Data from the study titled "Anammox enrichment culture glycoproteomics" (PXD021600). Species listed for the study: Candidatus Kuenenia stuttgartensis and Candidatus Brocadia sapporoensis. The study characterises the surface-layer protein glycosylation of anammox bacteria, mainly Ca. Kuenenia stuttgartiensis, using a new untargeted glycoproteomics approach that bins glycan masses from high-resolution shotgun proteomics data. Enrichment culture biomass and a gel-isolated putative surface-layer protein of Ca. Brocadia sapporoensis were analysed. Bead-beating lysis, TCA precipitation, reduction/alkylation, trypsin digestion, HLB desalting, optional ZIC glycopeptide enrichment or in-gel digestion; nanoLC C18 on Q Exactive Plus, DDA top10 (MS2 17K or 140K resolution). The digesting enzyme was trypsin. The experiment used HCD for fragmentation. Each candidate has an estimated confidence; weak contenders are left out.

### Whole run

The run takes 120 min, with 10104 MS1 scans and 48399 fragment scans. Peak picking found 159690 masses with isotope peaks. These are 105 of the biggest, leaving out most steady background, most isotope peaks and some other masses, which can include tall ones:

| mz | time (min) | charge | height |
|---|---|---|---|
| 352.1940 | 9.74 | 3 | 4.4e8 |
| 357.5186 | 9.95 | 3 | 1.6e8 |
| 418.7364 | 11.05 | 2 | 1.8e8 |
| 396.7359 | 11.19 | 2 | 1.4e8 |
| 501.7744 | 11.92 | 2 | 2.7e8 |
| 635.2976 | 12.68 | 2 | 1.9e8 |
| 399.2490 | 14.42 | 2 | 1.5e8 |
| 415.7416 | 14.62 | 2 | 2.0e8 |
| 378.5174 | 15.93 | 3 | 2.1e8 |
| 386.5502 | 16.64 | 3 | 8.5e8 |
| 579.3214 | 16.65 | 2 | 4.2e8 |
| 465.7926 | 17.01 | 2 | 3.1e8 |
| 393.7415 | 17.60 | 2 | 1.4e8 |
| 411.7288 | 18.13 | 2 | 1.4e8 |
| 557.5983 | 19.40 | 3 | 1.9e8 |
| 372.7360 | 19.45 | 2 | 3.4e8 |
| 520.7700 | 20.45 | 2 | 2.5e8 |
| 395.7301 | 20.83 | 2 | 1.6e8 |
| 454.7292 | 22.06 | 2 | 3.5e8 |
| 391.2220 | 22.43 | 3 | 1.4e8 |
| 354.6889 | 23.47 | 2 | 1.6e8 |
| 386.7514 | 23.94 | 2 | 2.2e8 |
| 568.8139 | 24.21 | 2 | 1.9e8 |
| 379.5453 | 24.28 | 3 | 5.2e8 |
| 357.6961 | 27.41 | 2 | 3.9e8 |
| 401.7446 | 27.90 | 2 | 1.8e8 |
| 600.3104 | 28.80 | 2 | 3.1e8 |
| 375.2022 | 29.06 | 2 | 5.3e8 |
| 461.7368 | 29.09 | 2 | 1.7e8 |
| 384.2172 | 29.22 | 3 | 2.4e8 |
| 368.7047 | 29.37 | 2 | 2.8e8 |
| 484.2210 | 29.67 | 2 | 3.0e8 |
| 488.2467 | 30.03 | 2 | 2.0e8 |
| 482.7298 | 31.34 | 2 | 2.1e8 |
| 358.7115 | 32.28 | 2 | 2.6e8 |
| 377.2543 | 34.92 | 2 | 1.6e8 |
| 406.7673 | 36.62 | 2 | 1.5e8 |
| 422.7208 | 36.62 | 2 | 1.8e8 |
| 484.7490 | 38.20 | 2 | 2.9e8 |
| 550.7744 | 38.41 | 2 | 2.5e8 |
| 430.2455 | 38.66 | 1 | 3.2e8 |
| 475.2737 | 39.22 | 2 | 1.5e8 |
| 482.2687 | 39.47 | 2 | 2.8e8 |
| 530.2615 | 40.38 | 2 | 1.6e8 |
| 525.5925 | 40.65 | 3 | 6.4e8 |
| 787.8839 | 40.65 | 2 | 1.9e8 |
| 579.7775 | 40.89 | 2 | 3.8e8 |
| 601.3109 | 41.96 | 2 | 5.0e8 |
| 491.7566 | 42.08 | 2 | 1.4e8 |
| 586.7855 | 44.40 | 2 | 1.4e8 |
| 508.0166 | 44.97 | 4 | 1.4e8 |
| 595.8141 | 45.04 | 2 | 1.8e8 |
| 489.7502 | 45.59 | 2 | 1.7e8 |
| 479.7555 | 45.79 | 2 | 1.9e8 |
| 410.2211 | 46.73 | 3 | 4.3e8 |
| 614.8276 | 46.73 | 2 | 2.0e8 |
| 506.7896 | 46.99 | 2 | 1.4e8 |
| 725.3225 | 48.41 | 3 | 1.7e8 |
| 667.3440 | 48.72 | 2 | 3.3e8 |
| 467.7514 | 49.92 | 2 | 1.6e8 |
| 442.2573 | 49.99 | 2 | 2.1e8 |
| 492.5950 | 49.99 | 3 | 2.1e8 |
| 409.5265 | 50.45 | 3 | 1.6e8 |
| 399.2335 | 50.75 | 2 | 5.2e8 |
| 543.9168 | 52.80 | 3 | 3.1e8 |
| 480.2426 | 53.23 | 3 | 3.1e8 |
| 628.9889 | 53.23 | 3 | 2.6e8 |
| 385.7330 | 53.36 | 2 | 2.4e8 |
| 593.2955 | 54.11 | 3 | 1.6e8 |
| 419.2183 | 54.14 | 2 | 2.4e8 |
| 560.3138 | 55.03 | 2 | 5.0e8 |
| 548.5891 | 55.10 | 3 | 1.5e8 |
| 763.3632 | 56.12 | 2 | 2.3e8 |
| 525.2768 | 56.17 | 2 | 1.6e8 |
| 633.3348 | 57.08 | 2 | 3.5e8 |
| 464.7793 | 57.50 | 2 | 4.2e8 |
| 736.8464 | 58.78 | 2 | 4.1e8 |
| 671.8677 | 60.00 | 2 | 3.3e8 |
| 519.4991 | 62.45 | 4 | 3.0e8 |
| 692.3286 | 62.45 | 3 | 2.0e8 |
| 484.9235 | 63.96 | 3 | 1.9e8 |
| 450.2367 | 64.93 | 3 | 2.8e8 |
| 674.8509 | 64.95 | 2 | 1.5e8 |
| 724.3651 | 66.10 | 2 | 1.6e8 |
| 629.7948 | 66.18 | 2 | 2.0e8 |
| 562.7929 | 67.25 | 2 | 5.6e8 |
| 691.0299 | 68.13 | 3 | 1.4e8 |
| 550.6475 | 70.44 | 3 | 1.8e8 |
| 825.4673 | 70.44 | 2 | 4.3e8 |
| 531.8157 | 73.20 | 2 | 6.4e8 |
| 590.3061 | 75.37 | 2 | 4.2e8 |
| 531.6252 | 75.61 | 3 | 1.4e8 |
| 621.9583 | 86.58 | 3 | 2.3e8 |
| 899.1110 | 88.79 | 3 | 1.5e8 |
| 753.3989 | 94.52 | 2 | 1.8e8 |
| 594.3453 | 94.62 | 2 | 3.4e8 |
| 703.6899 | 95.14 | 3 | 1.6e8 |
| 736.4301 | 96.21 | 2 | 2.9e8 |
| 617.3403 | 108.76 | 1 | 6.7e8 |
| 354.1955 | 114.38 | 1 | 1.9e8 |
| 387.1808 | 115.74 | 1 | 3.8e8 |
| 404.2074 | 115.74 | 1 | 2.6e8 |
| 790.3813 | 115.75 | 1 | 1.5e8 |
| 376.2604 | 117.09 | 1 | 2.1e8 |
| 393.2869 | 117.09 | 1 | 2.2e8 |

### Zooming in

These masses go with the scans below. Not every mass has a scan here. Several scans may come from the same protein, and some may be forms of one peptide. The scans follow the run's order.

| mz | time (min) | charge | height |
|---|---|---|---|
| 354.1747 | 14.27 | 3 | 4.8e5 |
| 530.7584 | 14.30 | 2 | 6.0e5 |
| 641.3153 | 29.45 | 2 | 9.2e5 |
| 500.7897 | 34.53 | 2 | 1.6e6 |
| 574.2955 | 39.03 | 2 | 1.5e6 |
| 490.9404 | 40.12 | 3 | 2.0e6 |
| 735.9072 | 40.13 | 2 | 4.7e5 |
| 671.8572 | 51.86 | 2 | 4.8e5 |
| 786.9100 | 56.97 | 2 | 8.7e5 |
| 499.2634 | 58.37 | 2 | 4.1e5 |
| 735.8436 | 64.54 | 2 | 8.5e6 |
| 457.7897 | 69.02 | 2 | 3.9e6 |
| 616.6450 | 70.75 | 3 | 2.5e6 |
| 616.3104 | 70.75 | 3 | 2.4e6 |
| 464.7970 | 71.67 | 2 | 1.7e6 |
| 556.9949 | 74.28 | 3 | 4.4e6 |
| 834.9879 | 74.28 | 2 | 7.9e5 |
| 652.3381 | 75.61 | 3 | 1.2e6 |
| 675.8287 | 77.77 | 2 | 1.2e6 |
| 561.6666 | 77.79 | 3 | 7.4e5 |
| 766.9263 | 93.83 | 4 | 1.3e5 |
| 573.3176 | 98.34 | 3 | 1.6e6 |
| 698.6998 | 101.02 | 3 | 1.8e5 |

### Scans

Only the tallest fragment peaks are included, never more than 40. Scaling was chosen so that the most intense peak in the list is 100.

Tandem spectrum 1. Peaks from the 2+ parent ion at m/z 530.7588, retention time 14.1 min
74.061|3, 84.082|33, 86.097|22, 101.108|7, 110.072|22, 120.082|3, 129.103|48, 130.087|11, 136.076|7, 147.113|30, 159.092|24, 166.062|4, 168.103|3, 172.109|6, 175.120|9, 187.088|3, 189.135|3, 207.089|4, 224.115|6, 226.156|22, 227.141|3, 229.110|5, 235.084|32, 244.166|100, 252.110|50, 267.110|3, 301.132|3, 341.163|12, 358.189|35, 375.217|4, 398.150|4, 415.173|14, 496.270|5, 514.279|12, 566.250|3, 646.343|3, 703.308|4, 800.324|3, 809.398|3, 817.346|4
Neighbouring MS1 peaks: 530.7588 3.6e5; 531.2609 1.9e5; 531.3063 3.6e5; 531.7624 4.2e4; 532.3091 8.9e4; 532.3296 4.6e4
Assignment: NHYSSLDPK (99%)
Protein: Branched-chain-amino-acid aminotransferase (ilvE, Q1Q504, Kuenenia stuttgartiensis)
Peak identities: 84.082 -> Imm-K-NH3, 86.097 -> Imm-L/I, 101.108 -> Imm-K, 110.072 -> Imm-H, 129.103 -> y1-H2O, 130.087 -> y1-NH3, 136.076 -> Imm-Y, 147.113 -> y1, 224.115 -> a2, 226.156 -> y2-H2O, 227.141 -> y2-NH3, 235.084 -> b2-NH3, 244.166 -> y2, 252.110 -> b2, 301.132 -> internal-HY, 398.150 -> b3-NH3, 415.173 -> b3, 646.343 -> y6, 800.324 -> b7-NH3, 817.346 -> b7

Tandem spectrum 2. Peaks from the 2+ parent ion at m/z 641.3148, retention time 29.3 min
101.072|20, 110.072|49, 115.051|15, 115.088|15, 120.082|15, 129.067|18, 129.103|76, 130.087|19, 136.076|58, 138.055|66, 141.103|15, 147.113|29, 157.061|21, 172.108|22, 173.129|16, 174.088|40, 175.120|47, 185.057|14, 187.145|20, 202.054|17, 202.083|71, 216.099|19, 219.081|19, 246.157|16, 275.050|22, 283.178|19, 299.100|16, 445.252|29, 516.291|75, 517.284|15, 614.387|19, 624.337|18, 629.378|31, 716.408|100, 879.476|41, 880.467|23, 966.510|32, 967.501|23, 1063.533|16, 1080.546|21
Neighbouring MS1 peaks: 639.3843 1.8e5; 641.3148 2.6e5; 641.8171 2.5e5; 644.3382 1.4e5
Assignment: NSNSYSLAAQAR (99%)
Protein: Molybdopterin molybdenumtransferase (moeA, Q1PZY9, Kuenenia stuttgartiensis)
Peak identities: 101.072 -> Imm-Q, 136.076 -> Imm-Y, 174.088 -> a2, 175.120 -> y1, 185.057 -> b2-NH3, 202.083 -> b2, 246.157 -> y2, 299.100 -> b3-NH3, 445.252 -> y4, 516.291 -> y5, 629.378 -> y6, 716.408 -> y7, 879.476 -> y8, 966.510 -> y9, 1063.533 -> y10-NH3, 1080.546 -> y10

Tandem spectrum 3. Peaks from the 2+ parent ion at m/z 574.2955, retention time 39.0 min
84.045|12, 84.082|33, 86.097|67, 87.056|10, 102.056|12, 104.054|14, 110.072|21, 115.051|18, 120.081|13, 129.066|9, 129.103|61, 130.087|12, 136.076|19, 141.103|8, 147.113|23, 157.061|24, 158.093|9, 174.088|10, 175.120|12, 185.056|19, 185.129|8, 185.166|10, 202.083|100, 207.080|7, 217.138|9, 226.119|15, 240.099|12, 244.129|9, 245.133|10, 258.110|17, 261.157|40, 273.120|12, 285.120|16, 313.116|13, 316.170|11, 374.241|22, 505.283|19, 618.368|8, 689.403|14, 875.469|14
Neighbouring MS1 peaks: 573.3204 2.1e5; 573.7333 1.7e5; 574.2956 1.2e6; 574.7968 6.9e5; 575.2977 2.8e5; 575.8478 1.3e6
Assignment: SNAGEALMLNK (99%)
Protein: Branched-chain-amino-acid aminotransferase (ilvE, Q1Q504, Kuenenia stuttgartiensis)
Peak identities: 84.045 -> Imm-E-H2O, 84.082 -> Imm-K-NH3, 86.097 -> Imm-L/I, 87.056 -> Imm-N, 102.056 -> Imm-E, 104.054 -> Imm-M, 129.066 -> internal-AG, 129.103 -> y1-H2O, 130.087 -> y1-NH3, 147.113 -> y1, 174.088 -> a2, 185.056 -> b2-NH3, 185.129 -> internal-AL, 202.083 -> b2, 217.138 -> internal-LM-CO, 240.099 -> internal-AGE-H2O, 244.129 -> y2-NH3, 245.133 -> internal-LM, 258.110 -> internal-AGE, 261.157 -> y2, 273.120 -> b3, 313.116 -> b4-NH3, 316.170 -> internal-ALM, 374.241 -> y3, 505.283 -> y4, 618.368 -> y5, 689.403 -> y6, 875.469 -> y8

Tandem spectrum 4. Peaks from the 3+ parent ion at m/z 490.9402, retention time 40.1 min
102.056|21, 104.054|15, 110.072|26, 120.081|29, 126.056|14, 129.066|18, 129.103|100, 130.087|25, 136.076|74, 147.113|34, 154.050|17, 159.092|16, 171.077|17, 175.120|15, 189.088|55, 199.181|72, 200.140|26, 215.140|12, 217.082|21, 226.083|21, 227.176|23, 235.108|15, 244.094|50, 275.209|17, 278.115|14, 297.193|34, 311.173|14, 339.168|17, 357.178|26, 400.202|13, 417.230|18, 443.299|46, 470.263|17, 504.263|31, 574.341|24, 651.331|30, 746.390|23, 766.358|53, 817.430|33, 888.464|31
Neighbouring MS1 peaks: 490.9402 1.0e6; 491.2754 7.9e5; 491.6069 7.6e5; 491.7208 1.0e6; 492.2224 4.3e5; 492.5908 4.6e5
Assignment: IIENIAAGDMPAKK (99%)
Protein: Molybdopterin molybdenumtransferase (moeA, Q1PZY9, Kuenenia stuttgartiensis)
Peak identities: 102.056 -> Imm-E, 104.054 -> Imm-M, 129.103 -> y1-H2O, 130.087 -> y1-NH3, 147.113 -> y1, 199.181 -> a2, 227.176 -> b2, 244.094 -> internal-AGD, 275.209 -> y2, 297.193 -> internal-PAK, 339.168 -> internal-IEN-H2O, 357.178 -> internal-IEN, 443.299 -> y4, 470.263 -> b4, 574.341 -> y5, 746.390 -> y7, 817.430 -> y8, 888.464 -> y9

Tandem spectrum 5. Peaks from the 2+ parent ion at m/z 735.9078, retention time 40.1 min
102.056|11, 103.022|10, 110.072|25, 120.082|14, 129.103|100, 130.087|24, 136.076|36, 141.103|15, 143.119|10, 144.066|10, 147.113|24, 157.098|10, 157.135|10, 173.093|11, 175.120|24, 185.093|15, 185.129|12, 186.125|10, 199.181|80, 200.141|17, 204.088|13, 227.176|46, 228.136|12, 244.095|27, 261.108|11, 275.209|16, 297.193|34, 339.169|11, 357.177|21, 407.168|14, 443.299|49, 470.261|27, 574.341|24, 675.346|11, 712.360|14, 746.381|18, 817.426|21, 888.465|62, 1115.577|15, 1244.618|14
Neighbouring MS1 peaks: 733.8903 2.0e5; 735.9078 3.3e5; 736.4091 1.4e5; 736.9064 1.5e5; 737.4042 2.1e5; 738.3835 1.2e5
The same neutral mass as scan 4, in a different charge state and at about the same time. Shared peaks include that scan's b4, y1, y2, y4, y5, y7, y8 and y9.
Assignment: IIENIAAGDMPAKK (99%)
Protein: Molybdopterin molybdenumtransferase (moeA, Q1PZY9, Kuenenia stuttgartiensis)
Peak identities: 102.056 -> Imm-E, 129.103 -> y1-H2O, 130.087 -> y1-NH3, 147.113 -> y1, 157.135 -> internal-IA-CO, 185.129 -> internal-IA, 199.181 -> a2, 200.141 -> internal-AK, 227.176 -> b2, 228.136 -> internal-NI, 244.095 -> internal-EN, 275.209 -> y2, 297.193 -> internal-PAK, 339.169 -> internal-IEN-H2O, 357.177 -> internal-IEN, 443.299 -> y4, 470.261 -> b4, 574.341 -> y5, 746.381 -> y7, 817.426 -> y8, 888.465 -> y9, 1115.577 -> y11

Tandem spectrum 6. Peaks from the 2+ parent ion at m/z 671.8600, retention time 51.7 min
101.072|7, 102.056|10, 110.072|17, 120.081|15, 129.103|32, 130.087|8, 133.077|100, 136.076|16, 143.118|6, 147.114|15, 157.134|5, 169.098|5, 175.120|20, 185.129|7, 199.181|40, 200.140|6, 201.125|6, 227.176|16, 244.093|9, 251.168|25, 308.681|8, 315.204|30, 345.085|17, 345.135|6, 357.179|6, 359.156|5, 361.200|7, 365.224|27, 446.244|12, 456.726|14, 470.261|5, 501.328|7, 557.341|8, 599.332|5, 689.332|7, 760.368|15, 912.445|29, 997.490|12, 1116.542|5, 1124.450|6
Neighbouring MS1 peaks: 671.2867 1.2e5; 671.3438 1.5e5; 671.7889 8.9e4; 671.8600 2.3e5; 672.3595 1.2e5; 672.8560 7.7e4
Relative to scan 4, this peptide measures about 128.09 Da lighter. The peaks in common include scan 4's b2, b4 and y1. Moved by the same mass: that scan's y4 to 315.204 (y3 here), y5 to 446.244 (y4 here), y8 to 689.332 (y7 here), y9 to 760.368 (y8 here).
Assignment: IIENIAAGDMPAK (99%)
Protein: Molybdopterin molybdenumtransferase (moeA, Q1PZY9, Kuenenia stuttgartiensis)
Peak identities: 102.056 -> Imm-E, 129.103 -> y1-H2O, 130.087 -> y1-NH3, 147.114 -> y1, 199.181 -> a2, 200.140 -> y2-H2O, 201.125 -> y2-NH3, 227.176 -> b2, 244.093 -> internal-AGD, 315.204 -> y3, 357.179 -> internal-IEN, 446.244 -> y4, 470.261 -> b4, 689.332 -> y7, 760.368 -> y8, 1116.542 -> y11

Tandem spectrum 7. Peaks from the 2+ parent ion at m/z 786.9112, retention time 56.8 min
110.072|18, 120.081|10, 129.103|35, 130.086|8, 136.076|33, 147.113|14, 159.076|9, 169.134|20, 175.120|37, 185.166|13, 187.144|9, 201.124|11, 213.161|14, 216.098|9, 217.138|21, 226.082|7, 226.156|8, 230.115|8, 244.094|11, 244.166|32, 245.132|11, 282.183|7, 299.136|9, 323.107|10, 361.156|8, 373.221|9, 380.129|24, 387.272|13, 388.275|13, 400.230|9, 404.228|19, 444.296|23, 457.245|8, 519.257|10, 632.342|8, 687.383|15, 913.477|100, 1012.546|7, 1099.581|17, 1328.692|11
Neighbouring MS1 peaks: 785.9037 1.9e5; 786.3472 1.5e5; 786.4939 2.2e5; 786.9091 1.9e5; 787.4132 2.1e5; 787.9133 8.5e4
Assignment: IMTGASVPEGADAVVR (90%)
Protein: Molybdopterin molybdenumtransferase (moeA, Q1PZY9, Kuenenia stuttgartiensis)
Peak identities: 175.120 -> y1, 216.098 -> internal-GAS, 217.138 -> a2, 230.115 -> internal-TGA, 244.094 -> internal-GAD, 245.132 -> b2, 361.156 -> internal-MTGA, 444.296 -> y4, 457.245 -> y9²⁺, 687.383 -> y7, 913.477 -> y9, 1012.546 -> y10, 1099.581 -> y11, 1328.692 -> y14

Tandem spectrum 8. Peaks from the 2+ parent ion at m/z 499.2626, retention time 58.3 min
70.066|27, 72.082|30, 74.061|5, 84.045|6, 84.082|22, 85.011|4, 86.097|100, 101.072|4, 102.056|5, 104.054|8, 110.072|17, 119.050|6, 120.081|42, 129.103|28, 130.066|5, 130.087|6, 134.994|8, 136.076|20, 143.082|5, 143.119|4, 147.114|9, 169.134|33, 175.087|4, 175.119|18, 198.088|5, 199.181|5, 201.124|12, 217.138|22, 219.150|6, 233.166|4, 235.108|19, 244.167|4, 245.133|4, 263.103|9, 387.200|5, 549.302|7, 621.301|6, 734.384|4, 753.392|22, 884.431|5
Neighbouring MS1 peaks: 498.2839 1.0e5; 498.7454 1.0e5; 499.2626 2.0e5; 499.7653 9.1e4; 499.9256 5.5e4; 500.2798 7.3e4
Assignment: LMGFSSLSR (99%)
Protein: Molybdopterin molybdenumtransferase (moeA, Q1PZY9, Kuenenia stuttgartiensis)
Peak identities: 86.097 -> Imm-L/I, 104.054 -> Imm-M, 120.081 -> Imm-F, 175.119 -> y1, 201.124 -> internal-SL, 217.138 -> a2, 235.108 -> internal-FS, 245.133 -> b2, 549.302 -> y5, 753.392 -> y7, 884.431 -> y8

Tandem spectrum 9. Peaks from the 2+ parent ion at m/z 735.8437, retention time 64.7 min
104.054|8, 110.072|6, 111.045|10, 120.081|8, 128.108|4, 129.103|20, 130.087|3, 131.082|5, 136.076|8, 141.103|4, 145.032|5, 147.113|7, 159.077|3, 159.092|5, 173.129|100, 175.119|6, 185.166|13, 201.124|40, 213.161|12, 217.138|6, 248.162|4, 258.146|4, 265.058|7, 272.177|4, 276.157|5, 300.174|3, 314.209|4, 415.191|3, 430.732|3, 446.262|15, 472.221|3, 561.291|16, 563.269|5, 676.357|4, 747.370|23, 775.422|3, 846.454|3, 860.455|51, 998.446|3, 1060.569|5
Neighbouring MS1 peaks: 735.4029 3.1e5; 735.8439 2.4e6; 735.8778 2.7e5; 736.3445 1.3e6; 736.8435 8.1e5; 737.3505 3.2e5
Assignment: SAMDGYAVIAEDTK (90%)
Protein: Molybdopterin molybdenumtransferase (moeA, Q1PZY9, Kuenenia stuttgartiensis)
Peak identities: 104.054 -> Imm-M, 129.103 -> y1-H2O, 130.087 -> y1-NH3, 131.082 -> a2, 136.076 -> Imm-Y, 147.113 -> y1, 159.077 -> b2, 248.162 -> y2, 563.269 -> y5, 676.357 -> y6, 775.422 -> y7, 846.454 -> y8

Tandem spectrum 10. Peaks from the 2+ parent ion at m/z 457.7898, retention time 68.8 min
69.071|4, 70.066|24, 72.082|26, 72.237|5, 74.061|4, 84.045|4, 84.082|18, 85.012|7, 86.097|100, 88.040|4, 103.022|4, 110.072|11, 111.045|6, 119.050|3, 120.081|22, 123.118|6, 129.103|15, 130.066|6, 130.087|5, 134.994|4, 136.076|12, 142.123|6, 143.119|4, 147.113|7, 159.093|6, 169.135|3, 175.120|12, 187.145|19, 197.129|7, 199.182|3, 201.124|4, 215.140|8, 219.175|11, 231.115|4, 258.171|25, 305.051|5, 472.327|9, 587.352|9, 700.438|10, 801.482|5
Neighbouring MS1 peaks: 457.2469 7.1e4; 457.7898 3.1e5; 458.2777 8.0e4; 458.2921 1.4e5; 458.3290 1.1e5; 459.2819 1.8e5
Assignment: ITLDLLAR (99%)
Protein: Branched-chain-amino-acid aminotransferase (ilvE, Q1Q504, Kuenenia stuttgartiensis)
Peak identities: 74.061 -> Imm-T, 86.097 -> Imm-L/I, 88.040 -> Imm-D, 175.120 -> y1, 187.145 -> a2, 197.129 -> b2-H2O, 215.140 -> b2, 472.327 -> y4, 587.352 -> y5, 700.438 -> y6, 801.482 -> y7

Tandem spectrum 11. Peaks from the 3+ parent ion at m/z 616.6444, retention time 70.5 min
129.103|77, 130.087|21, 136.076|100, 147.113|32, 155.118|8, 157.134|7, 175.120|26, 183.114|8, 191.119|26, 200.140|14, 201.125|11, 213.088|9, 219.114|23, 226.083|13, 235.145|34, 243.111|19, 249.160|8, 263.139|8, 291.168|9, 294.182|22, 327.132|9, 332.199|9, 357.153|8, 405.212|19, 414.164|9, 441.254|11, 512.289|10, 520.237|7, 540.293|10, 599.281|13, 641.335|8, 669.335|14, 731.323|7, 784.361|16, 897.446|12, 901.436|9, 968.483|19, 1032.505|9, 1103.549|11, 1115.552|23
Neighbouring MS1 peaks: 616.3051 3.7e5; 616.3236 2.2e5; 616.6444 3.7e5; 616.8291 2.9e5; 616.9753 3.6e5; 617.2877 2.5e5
Assignment: VYNQNIFALDEHIDR selected as M+1 (95%)
Protein: Branched-chain-amino-acid aminotransferase (ilvE, Q1Q504, Kuenenia stuttgartiensis)
Peak identities: 136.076 -> Imm-Y, 175.120 -> y1, 235.145 -> a2, 263.139 -> b2, 332.199 -> internal-IFA, 357.153 -> internal-NQN, 540.293 -> y4, 669.335 -> y5, 784.361 -> y6, 897.446 -> y7, 968.483 -> y8, 1115.552 -> y9

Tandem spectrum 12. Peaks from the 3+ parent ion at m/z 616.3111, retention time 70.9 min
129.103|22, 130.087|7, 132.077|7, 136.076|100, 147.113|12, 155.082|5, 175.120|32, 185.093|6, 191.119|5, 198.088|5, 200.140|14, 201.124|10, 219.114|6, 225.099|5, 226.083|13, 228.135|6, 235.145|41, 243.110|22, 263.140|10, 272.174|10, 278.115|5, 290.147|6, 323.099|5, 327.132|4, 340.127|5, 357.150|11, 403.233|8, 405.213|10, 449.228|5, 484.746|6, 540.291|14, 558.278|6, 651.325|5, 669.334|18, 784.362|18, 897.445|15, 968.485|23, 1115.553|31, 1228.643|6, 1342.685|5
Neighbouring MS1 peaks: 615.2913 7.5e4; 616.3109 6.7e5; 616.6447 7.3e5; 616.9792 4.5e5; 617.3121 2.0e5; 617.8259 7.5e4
Assignment: VYNQNIFALDEHIDR (99%)
Protein: Branched-chain-amino-acid aminotransferase (ilvE, Q1Q504, Kuenenia stuttgartiensis)
Peak identities: 136.076 -> Imm-Y, 175.120 -> y1, 191.119 -> internal-FA-CO, 200.140 -> internal-NI-CO, 219.114 -> internal-FA, 228.135 -> internal-NI, 235.145 -> a2, 243.110 -> internal-NQ, 263.140 -> b2, 278.115 -> internal-YN, 290.147 -> y2, 403.233 -> y3, 449.228 -> y7²⁺, 484.746 -> y8²⁺, 540.291 -> y4, 558.278 -> y9²⁺, 651.325 -> y5-H2O, 669.334 -> y5, 784.362 -> y6, 897.445 -> y7, 968.485 -> y8, 1115.553 -> y9, 1228.643 -> y10, 1342.685 -> y11

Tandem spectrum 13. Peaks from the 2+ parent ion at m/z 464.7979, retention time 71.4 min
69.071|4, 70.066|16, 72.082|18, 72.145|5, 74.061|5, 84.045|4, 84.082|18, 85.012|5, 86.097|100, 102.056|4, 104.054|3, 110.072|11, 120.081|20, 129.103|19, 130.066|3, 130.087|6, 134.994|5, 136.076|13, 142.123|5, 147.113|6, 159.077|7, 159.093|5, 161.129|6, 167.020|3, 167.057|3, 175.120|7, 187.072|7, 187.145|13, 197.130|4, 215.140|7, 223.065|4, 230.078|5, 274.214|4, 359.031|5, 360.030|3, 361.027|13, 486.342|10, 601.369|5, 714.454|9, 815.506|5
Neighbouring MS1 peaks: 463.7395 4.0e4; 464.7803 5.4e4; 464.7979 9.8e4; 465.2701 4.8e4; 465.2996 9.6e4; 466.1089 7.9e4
Assignment: ITLD[Methyl]LLAR (25%); or ITLDLLAR[Methyl] (10%)
The peaks do not settle the modification site.
Protein: Branched-chain-amino-acid aminotransferase (ilvE, Q1Q504, Kuenenia stuttgartiensis), if the peptide is right
Peak identities (top candidate): 74.061 -> Imm-T, 86.097 -> Imm-L/I, 175.120 -> y1, 187.145 -> a2, 197.130 -> b2-H2O, 215.140 -> b2, 601.369 -> y5, 714.454 -> y6, 815.506 -> y7

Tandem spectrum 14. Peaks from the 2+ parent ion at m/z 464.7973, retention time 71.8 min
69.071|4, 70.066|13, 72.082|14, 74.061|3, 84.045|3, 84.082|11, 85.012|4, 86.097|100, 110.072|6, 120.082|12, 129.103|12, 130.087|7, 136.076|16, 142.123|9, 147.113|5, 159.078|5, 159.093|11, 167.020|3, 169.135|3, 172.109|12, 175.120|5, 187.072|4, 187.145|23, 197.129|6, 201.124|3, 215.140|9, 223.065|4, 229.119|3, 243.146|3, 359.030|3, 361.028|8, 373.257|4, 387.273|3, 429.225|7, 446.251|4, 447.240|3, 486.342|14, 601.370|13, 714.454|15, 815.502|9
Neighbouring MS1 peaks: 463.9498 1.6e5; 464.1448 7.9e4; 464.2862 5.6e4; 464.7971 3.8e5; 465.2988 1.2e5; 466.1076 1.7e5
Against scan 10, the neutral mass is about 14.01 Da heavier. The peaks in common include scan 10's b2. Moved by the same mass: scan 10's y4 to 486.342, y5 to 601.370, y6 to 714.454, y7 to 815.502.
Assignment: ITLDLLAR[Methyl] (65%)
Protein: Branched-chain-amino-acid aminotransferase (ilvE, Q1Q504, Kuenenia stuttgartiensis), if the peptide is right
Peak identities: 74.061 -> Imm-T, 86.097 -> Imm-L/I, 172.109 -> y1-NH3, 187.145 -> a2, 197.129 -> b2-H2O, 201.124 -> internal-LD-CO, 215.140 -> b2, 229.119 -> internal-LD, 243.146 -> y2-NH3, 373.257 -> y3, 486.342 -> y4, 601.370 -> y5, 714.454 -> y6, 815.502 -> y7

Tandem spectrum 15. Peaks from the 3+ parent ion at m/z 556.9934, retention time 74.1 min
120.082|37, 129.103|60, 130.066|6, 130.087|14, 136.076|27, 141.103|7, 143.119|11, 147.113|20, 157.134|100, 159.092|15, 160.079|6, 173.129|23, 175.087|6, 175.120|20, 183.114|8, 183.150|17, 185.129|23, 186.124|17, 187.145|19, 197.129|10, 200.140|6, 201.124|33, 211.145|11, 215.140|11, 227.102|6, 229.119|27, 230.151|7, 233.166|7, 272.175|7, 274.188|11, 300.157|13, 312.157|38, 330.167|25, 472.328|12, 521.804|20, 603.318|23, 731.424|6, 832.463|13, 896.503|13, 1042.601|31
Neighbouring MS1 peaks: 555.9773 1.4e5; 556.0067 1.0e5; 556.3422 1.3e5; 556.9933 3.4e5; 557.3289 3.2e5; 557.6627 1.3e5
Assignment: AIDLTIPITKPEMVK (99%)
Protein: Branched-chain-amino-acid aminotransferase (ilvE, Q1Q504, Kuenenia stuttgartiensis)
Peak identities: 129.103 -> y1-H2O, 130.087 -> y1-NH3, 147.113 -> y1, 157.134 -> a2, 185.129 -> b2, 300.157 -> b3, 312.157 -> internal-DLT-H2O, 330.167 -> internal-DLT, 521.804 -> y9²⁺, 603.318 -> y5, 832.463 -> y7, 1042.601 -> y9

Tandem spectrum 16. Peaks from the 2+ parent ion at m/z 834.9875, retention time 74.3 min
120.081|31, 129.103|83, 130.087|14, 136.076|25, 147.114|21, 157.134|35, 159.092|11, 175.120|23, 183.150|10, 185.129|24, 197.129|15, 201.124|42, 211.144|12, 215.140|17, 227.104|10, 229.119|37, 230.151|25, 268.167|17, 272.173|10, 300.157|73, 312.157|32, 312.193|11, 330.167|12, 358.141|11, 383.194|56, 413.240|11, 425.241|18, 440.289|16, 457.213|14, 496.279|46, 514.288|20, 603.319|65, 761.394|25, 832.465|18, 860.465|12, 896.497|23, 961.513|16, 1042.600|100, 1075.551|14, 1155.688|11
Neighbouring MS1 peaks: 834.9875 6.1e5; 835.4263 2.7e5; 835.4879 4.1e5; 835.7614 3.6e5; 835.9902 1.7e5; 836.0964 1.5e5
Same neutral mass as scan 15, in a different charge state and at about the same time. Recurring here: that scan's b2, b3, y1, y5, y7 and y9.
Assignment: AIDLTIPITKPEMVK (99%)
Protein: Branched-chain-amino-acid aminotransferase (ilvE, Q1Q504, Kuenenia stuttgartiensis)
Peak identities: 129.103 -> y1-H2O, 130.087 -> y1-NH3, 147.114 -> y1, 157.134 -> a2, 183.150 -> internal-IP-CO, 185.129 -> b2, 197.129 -> internal-LT-H2O, 201.124 -> internal-ID-CO, 211.144 -> internal-IP, 215.140 -> internal-LT, 227.104 -> internal-PE, 229.119 -> internal-ID, 230.151 -> internal-TK, 300.157 -> b3, 312.157 -> internal-DLT-H2O, 312.193 -> internal-TIP, 330.167 -> internal-DLT, 413.240 -> b4, 440.289 -> internal-PITK, 457.213 -> internal-PEMV, 496.279 -> b5-H2O, 514.288 -> b5, 603.319 -> y5, 832.465 -> y7, 1042.600 -> y9, 1155.688 -> y10

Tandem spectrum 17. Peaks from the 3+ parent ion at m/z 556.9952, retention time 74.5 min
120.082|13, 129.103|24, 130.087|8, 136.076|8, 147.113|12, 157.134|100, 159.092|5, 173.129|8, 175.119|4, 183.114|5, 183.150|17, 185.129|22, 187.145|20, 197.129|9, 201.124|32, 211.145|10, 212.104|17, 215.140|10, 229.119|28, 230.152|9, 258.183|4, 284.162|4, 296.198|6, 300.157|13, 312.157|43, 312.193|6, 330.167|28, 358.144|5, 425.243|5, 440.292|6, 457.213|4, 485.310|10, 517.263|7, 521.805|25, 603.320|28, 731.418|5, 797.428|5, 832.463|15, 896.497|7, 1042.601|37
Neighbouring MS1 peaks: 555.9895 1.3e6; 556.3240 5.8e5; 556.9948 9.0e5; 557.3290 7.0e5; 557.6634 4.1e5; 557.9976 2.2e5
The same neutral mass as scan 16, at another charge and at about the same time. Shared peaks include that scan's b2, b3, y1, y5, y7 and y9.
Assignment: AIDLTIPITKPEMVK (99%)
Protein: Branched-chain-amino-acid aminotransferase (ilvE, Q1Q504, Kuenenia stuttgartiensis)
Peak identities: 129.103 -> y1-H2O, 130.087 -> y1-NH3, 147.113 -> y1, 157.134 -> a2, 183.150 -> internal-IP-CO, 185.129 -> b2, 187.145 -> internal-LT-CO, 197.129 -> internal-LT-H2O, 201.124 -> internal-ID-CO, 211.145 -> internal-IP, 215.140 -> internal-LT, 229.119 -> internal-ID, 230.152 -> internal-TK, 300.157 -> b3, 312.157 -> internal-DLT-H2O, 312.193 -> internal-TIP, 330.167 -> internal-DLT, 358.144 -> internal-PEM, 440.292 -> internal-PITK, 457.213 -> internal-PEMV, 521.805 -> y9²⁺, 603.320 -> y5, 731.418 -> y6, 832.463 -> y7, 1042.601 -> y9

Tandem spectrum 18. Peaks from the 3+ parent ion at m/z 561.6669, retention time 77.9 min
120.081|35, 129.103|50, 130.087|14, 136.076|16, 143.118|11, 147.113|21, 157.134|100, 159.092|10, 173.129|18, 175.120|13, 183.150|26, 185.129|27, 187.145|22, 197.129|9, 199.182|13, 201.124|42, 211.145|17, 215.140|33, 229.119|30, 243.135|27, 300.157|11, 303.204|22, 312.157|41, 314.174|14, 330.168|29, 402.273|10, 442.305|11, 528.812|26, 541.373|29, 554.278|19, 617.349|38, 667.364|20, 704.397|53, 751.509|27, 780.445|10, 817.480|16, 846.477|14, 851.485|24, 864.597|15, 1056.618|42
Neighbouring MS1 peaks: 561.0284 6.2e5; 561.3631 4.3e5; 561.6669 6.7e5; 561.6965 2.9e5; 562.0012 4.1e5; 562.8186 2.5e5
Assignment: AIDLTIPITKPE[Methyl]MVK (25%); or AIDLTIPITK[Methyl]PEMVK (10%)
The peaks do not settle the modification site.
Protein: Branched-chain-amino-acid aminotransferase (ilvE, Q1Q504, Kuenenia stuttgartiensis), if the peptide is right
Peak identities (top candidate): 129.103 -> y1-H2O, 130.087 -> y1-NH3, 147.113 -> y1, 157.134 -> a2, 185.129 -> b2, 300.157 -> b3, 312.157 -> internal-DLT-H2O, 330.168 -> internal-DLT, 528.812 -> y9²⁺, 846.477 -> y7, 1056.618 -> y9

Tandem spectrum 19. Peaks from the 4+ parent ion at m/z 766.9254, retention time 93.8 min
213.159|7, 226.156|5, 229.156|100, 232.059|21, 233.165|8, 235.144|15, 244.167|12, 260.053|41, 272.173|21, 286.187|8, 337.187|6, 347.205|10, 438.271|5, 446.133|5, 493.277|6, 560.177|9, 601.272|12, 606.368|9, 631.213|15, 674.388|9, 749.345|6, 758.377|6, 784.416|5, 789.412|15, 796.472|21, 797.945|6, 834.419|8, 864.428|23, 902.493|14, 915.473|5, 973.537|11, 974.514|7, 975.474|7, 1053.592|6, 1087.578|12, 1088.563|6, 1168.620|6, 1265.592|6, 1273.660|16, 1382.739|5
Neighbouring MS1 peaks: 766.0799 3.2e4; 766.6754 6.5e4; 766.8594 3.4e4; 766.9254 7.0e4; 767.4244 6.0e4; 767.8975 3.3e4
Assignment: VYPAPAVGIISTGNELVNVDEKPSPVQIR selected as M+2 (35%); or VYPAPAVGIISTGNELVN[Deamidated]VDEKPSPVQIR selected as M+1 (25%)
Deamidation and a 13C precursor both add about 1 Da.
Protein: Molybdopterin molybdenumtransferase (moeA, Q1PZY9, Kuenenia stuttgartiensis), if the peptide is right
Peak identities (top candidate): 235.144 -> a2, 796.472 -> y7, 1053.592 -> y9, 1168.620 -> y10

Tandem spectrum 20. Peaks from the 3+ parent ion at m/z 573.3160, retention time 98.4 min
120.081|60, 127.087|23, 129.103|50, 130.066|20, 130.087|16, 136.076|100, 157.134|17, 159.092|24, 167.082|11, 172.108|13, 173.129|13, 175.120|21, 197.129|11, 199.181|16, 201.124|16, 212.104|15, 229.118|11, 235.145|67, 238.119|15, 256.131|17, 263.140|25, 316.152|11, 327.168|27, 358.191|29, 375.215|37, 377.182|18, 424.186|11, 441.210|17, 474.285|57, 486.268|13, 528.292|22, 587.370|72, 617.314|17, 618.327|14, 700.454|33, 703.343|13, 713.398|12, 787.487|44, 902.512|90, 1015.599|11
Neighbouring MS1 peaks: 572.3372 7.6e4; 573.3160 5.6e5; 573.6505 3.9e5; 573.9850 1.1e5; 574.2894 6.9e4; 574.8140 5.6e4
Assignment: not identified

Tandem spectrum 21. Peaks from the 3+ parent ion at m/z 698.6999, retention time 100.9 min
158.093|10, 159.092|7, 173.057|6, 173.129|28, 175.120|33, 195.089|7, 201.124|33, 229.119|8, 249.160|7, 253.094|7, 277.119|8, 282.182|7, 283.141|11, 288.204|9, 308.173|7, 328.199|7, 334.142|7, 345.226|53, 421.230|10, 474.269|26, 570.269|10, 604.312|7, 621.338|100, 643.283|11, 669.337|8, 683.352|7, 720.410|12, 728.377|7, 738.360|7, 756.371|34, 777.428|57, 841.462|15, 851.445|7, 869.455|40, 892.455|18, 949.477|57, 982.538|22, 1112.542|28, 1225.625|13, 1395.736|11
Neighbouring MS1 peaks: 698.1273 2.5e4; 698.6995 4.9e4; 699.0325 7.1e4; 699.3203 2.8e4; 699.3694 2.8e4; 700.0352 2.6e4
Assignment: ISVFDHGLLYGDGVFEGIR (99%)
Protein: Branched-chain-amino-acid aminotransferase (ilvE, Q1Q504, Kuenenia stuttgartiensis)
Peak identities: 158.093 -> y1-NH3, 173.057 -> internal-GD, 173.129 -> a2, 175.120 -> y1, 195.089 -> internal-HG, 201.124 -> b2, 253.094 -> internal-DH, 277.119 -> internal-FE, 282.182 -> b3-H2O, 288.204 -> y2, 308.173 -> internal-HGL, 328.199 -> y3-NH3, 334.142 -> internal-FEG, 345.226 -> y3, 474.269 -> y4, 604.312 -> y5-NH3, 621.338 -> y5, 720.410 -> y6, 728.377 -> b14-H2O²⁺, 738.360 -> b7-H2O, 756.371 -> b7, 777.428 -> y7, 841.462 -> a8, 851.445 -> b8-H2O, 869.455 -> b8, 892.455 -> y8, 949.477 -> y9, 982.538 -> b9, 1112.542 -> y10, 1225.625 -> y11, 1395.736 -> y13

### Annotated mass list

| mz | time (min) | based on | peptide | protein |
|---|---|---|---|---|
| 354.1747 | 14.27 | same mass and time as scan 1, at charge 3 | NHYSSLDPK | ilvE |
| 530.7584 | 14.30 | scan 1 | NHYSSLDPK | ilvE |
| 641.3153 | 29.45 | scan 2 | NSNSYSLAAQAR | moeA |
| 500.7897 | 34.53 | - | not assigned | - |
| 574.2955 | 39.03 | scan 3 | SNAGEALMLNK | ilvE |
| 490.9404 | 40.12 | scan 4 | IIENIAAGDMPAKK | moeA |
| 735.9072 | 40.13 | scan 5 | IIENIAAGDMPAKK | moeA |
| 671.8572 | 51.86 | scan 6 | IIENIAAGDMPAK | moeA |
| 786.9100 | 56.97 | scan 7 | IMTGASVPEGADAVVR | moeA |
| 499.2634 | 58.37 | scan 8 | LMGFSSLSR | moeA |
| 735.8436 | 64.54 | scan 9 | SAMDGYAVIAEDTK | moeA |
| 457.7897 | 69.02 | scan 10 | ITLDLLAR | ilvE |
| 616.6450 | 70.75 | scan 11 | VYNQNIFALDEHIDR selected as M+1 | ilvE |
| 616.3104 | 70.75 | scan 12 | VYNQNIFALDEHIDR | ilvE |
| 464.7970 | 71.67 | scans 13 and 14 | ITLDLLAR[Methyl] (uncertain) | ilvE, if the peptide is right |
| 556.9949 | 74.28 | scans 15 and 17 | AIDLTIPITKPEMVK | ilvE |
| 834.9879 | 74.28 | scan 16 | AIDLTIPITKPEMVK | ilvE |
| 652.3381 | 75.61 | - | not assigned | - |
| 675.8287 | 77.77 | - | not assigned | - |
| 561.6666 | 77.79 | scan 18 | AIDLTIPITKPE[Methyl]MVK (only a guess) | ilvE, if the peptide is right |
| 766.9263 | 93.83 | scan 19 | VYPAPAVGIISTGNELVNVDEKPSPVQIR selected as M+2 (only a guess) | moeA, if the peptide is right |
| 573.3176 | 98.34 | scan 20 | not assigned | - |
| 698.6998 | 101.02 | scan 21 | ISVFDHGLLYGDGVFEGIR | ilvE |

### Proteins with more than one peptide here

- Scans 1, 3, 10, 11, 12, 15, 16, 17 and 21: 6 peptides of Branched-chain-amino-acid aminotransferase (ilvE, Q1Q504, Kuenenia stuttgartiensis). These scans cover residues 19-52, 59-73, 141-149, 168-178 and 271-278 of its 285 residues. Scans 13, 14 and 18 may belong here too.
- Scans 2, 4, 5, 6, 7, 8 and 9: 6 peptides of Molybdopterin molybdenumtransferase (moeA, Q1PZY9, Kuenenia stuttgartiensis). These scans cover residues 49-62, 70-83, 92-107, 199-210 and 315-323 of its 402 residues. Scan 19 may belong here too.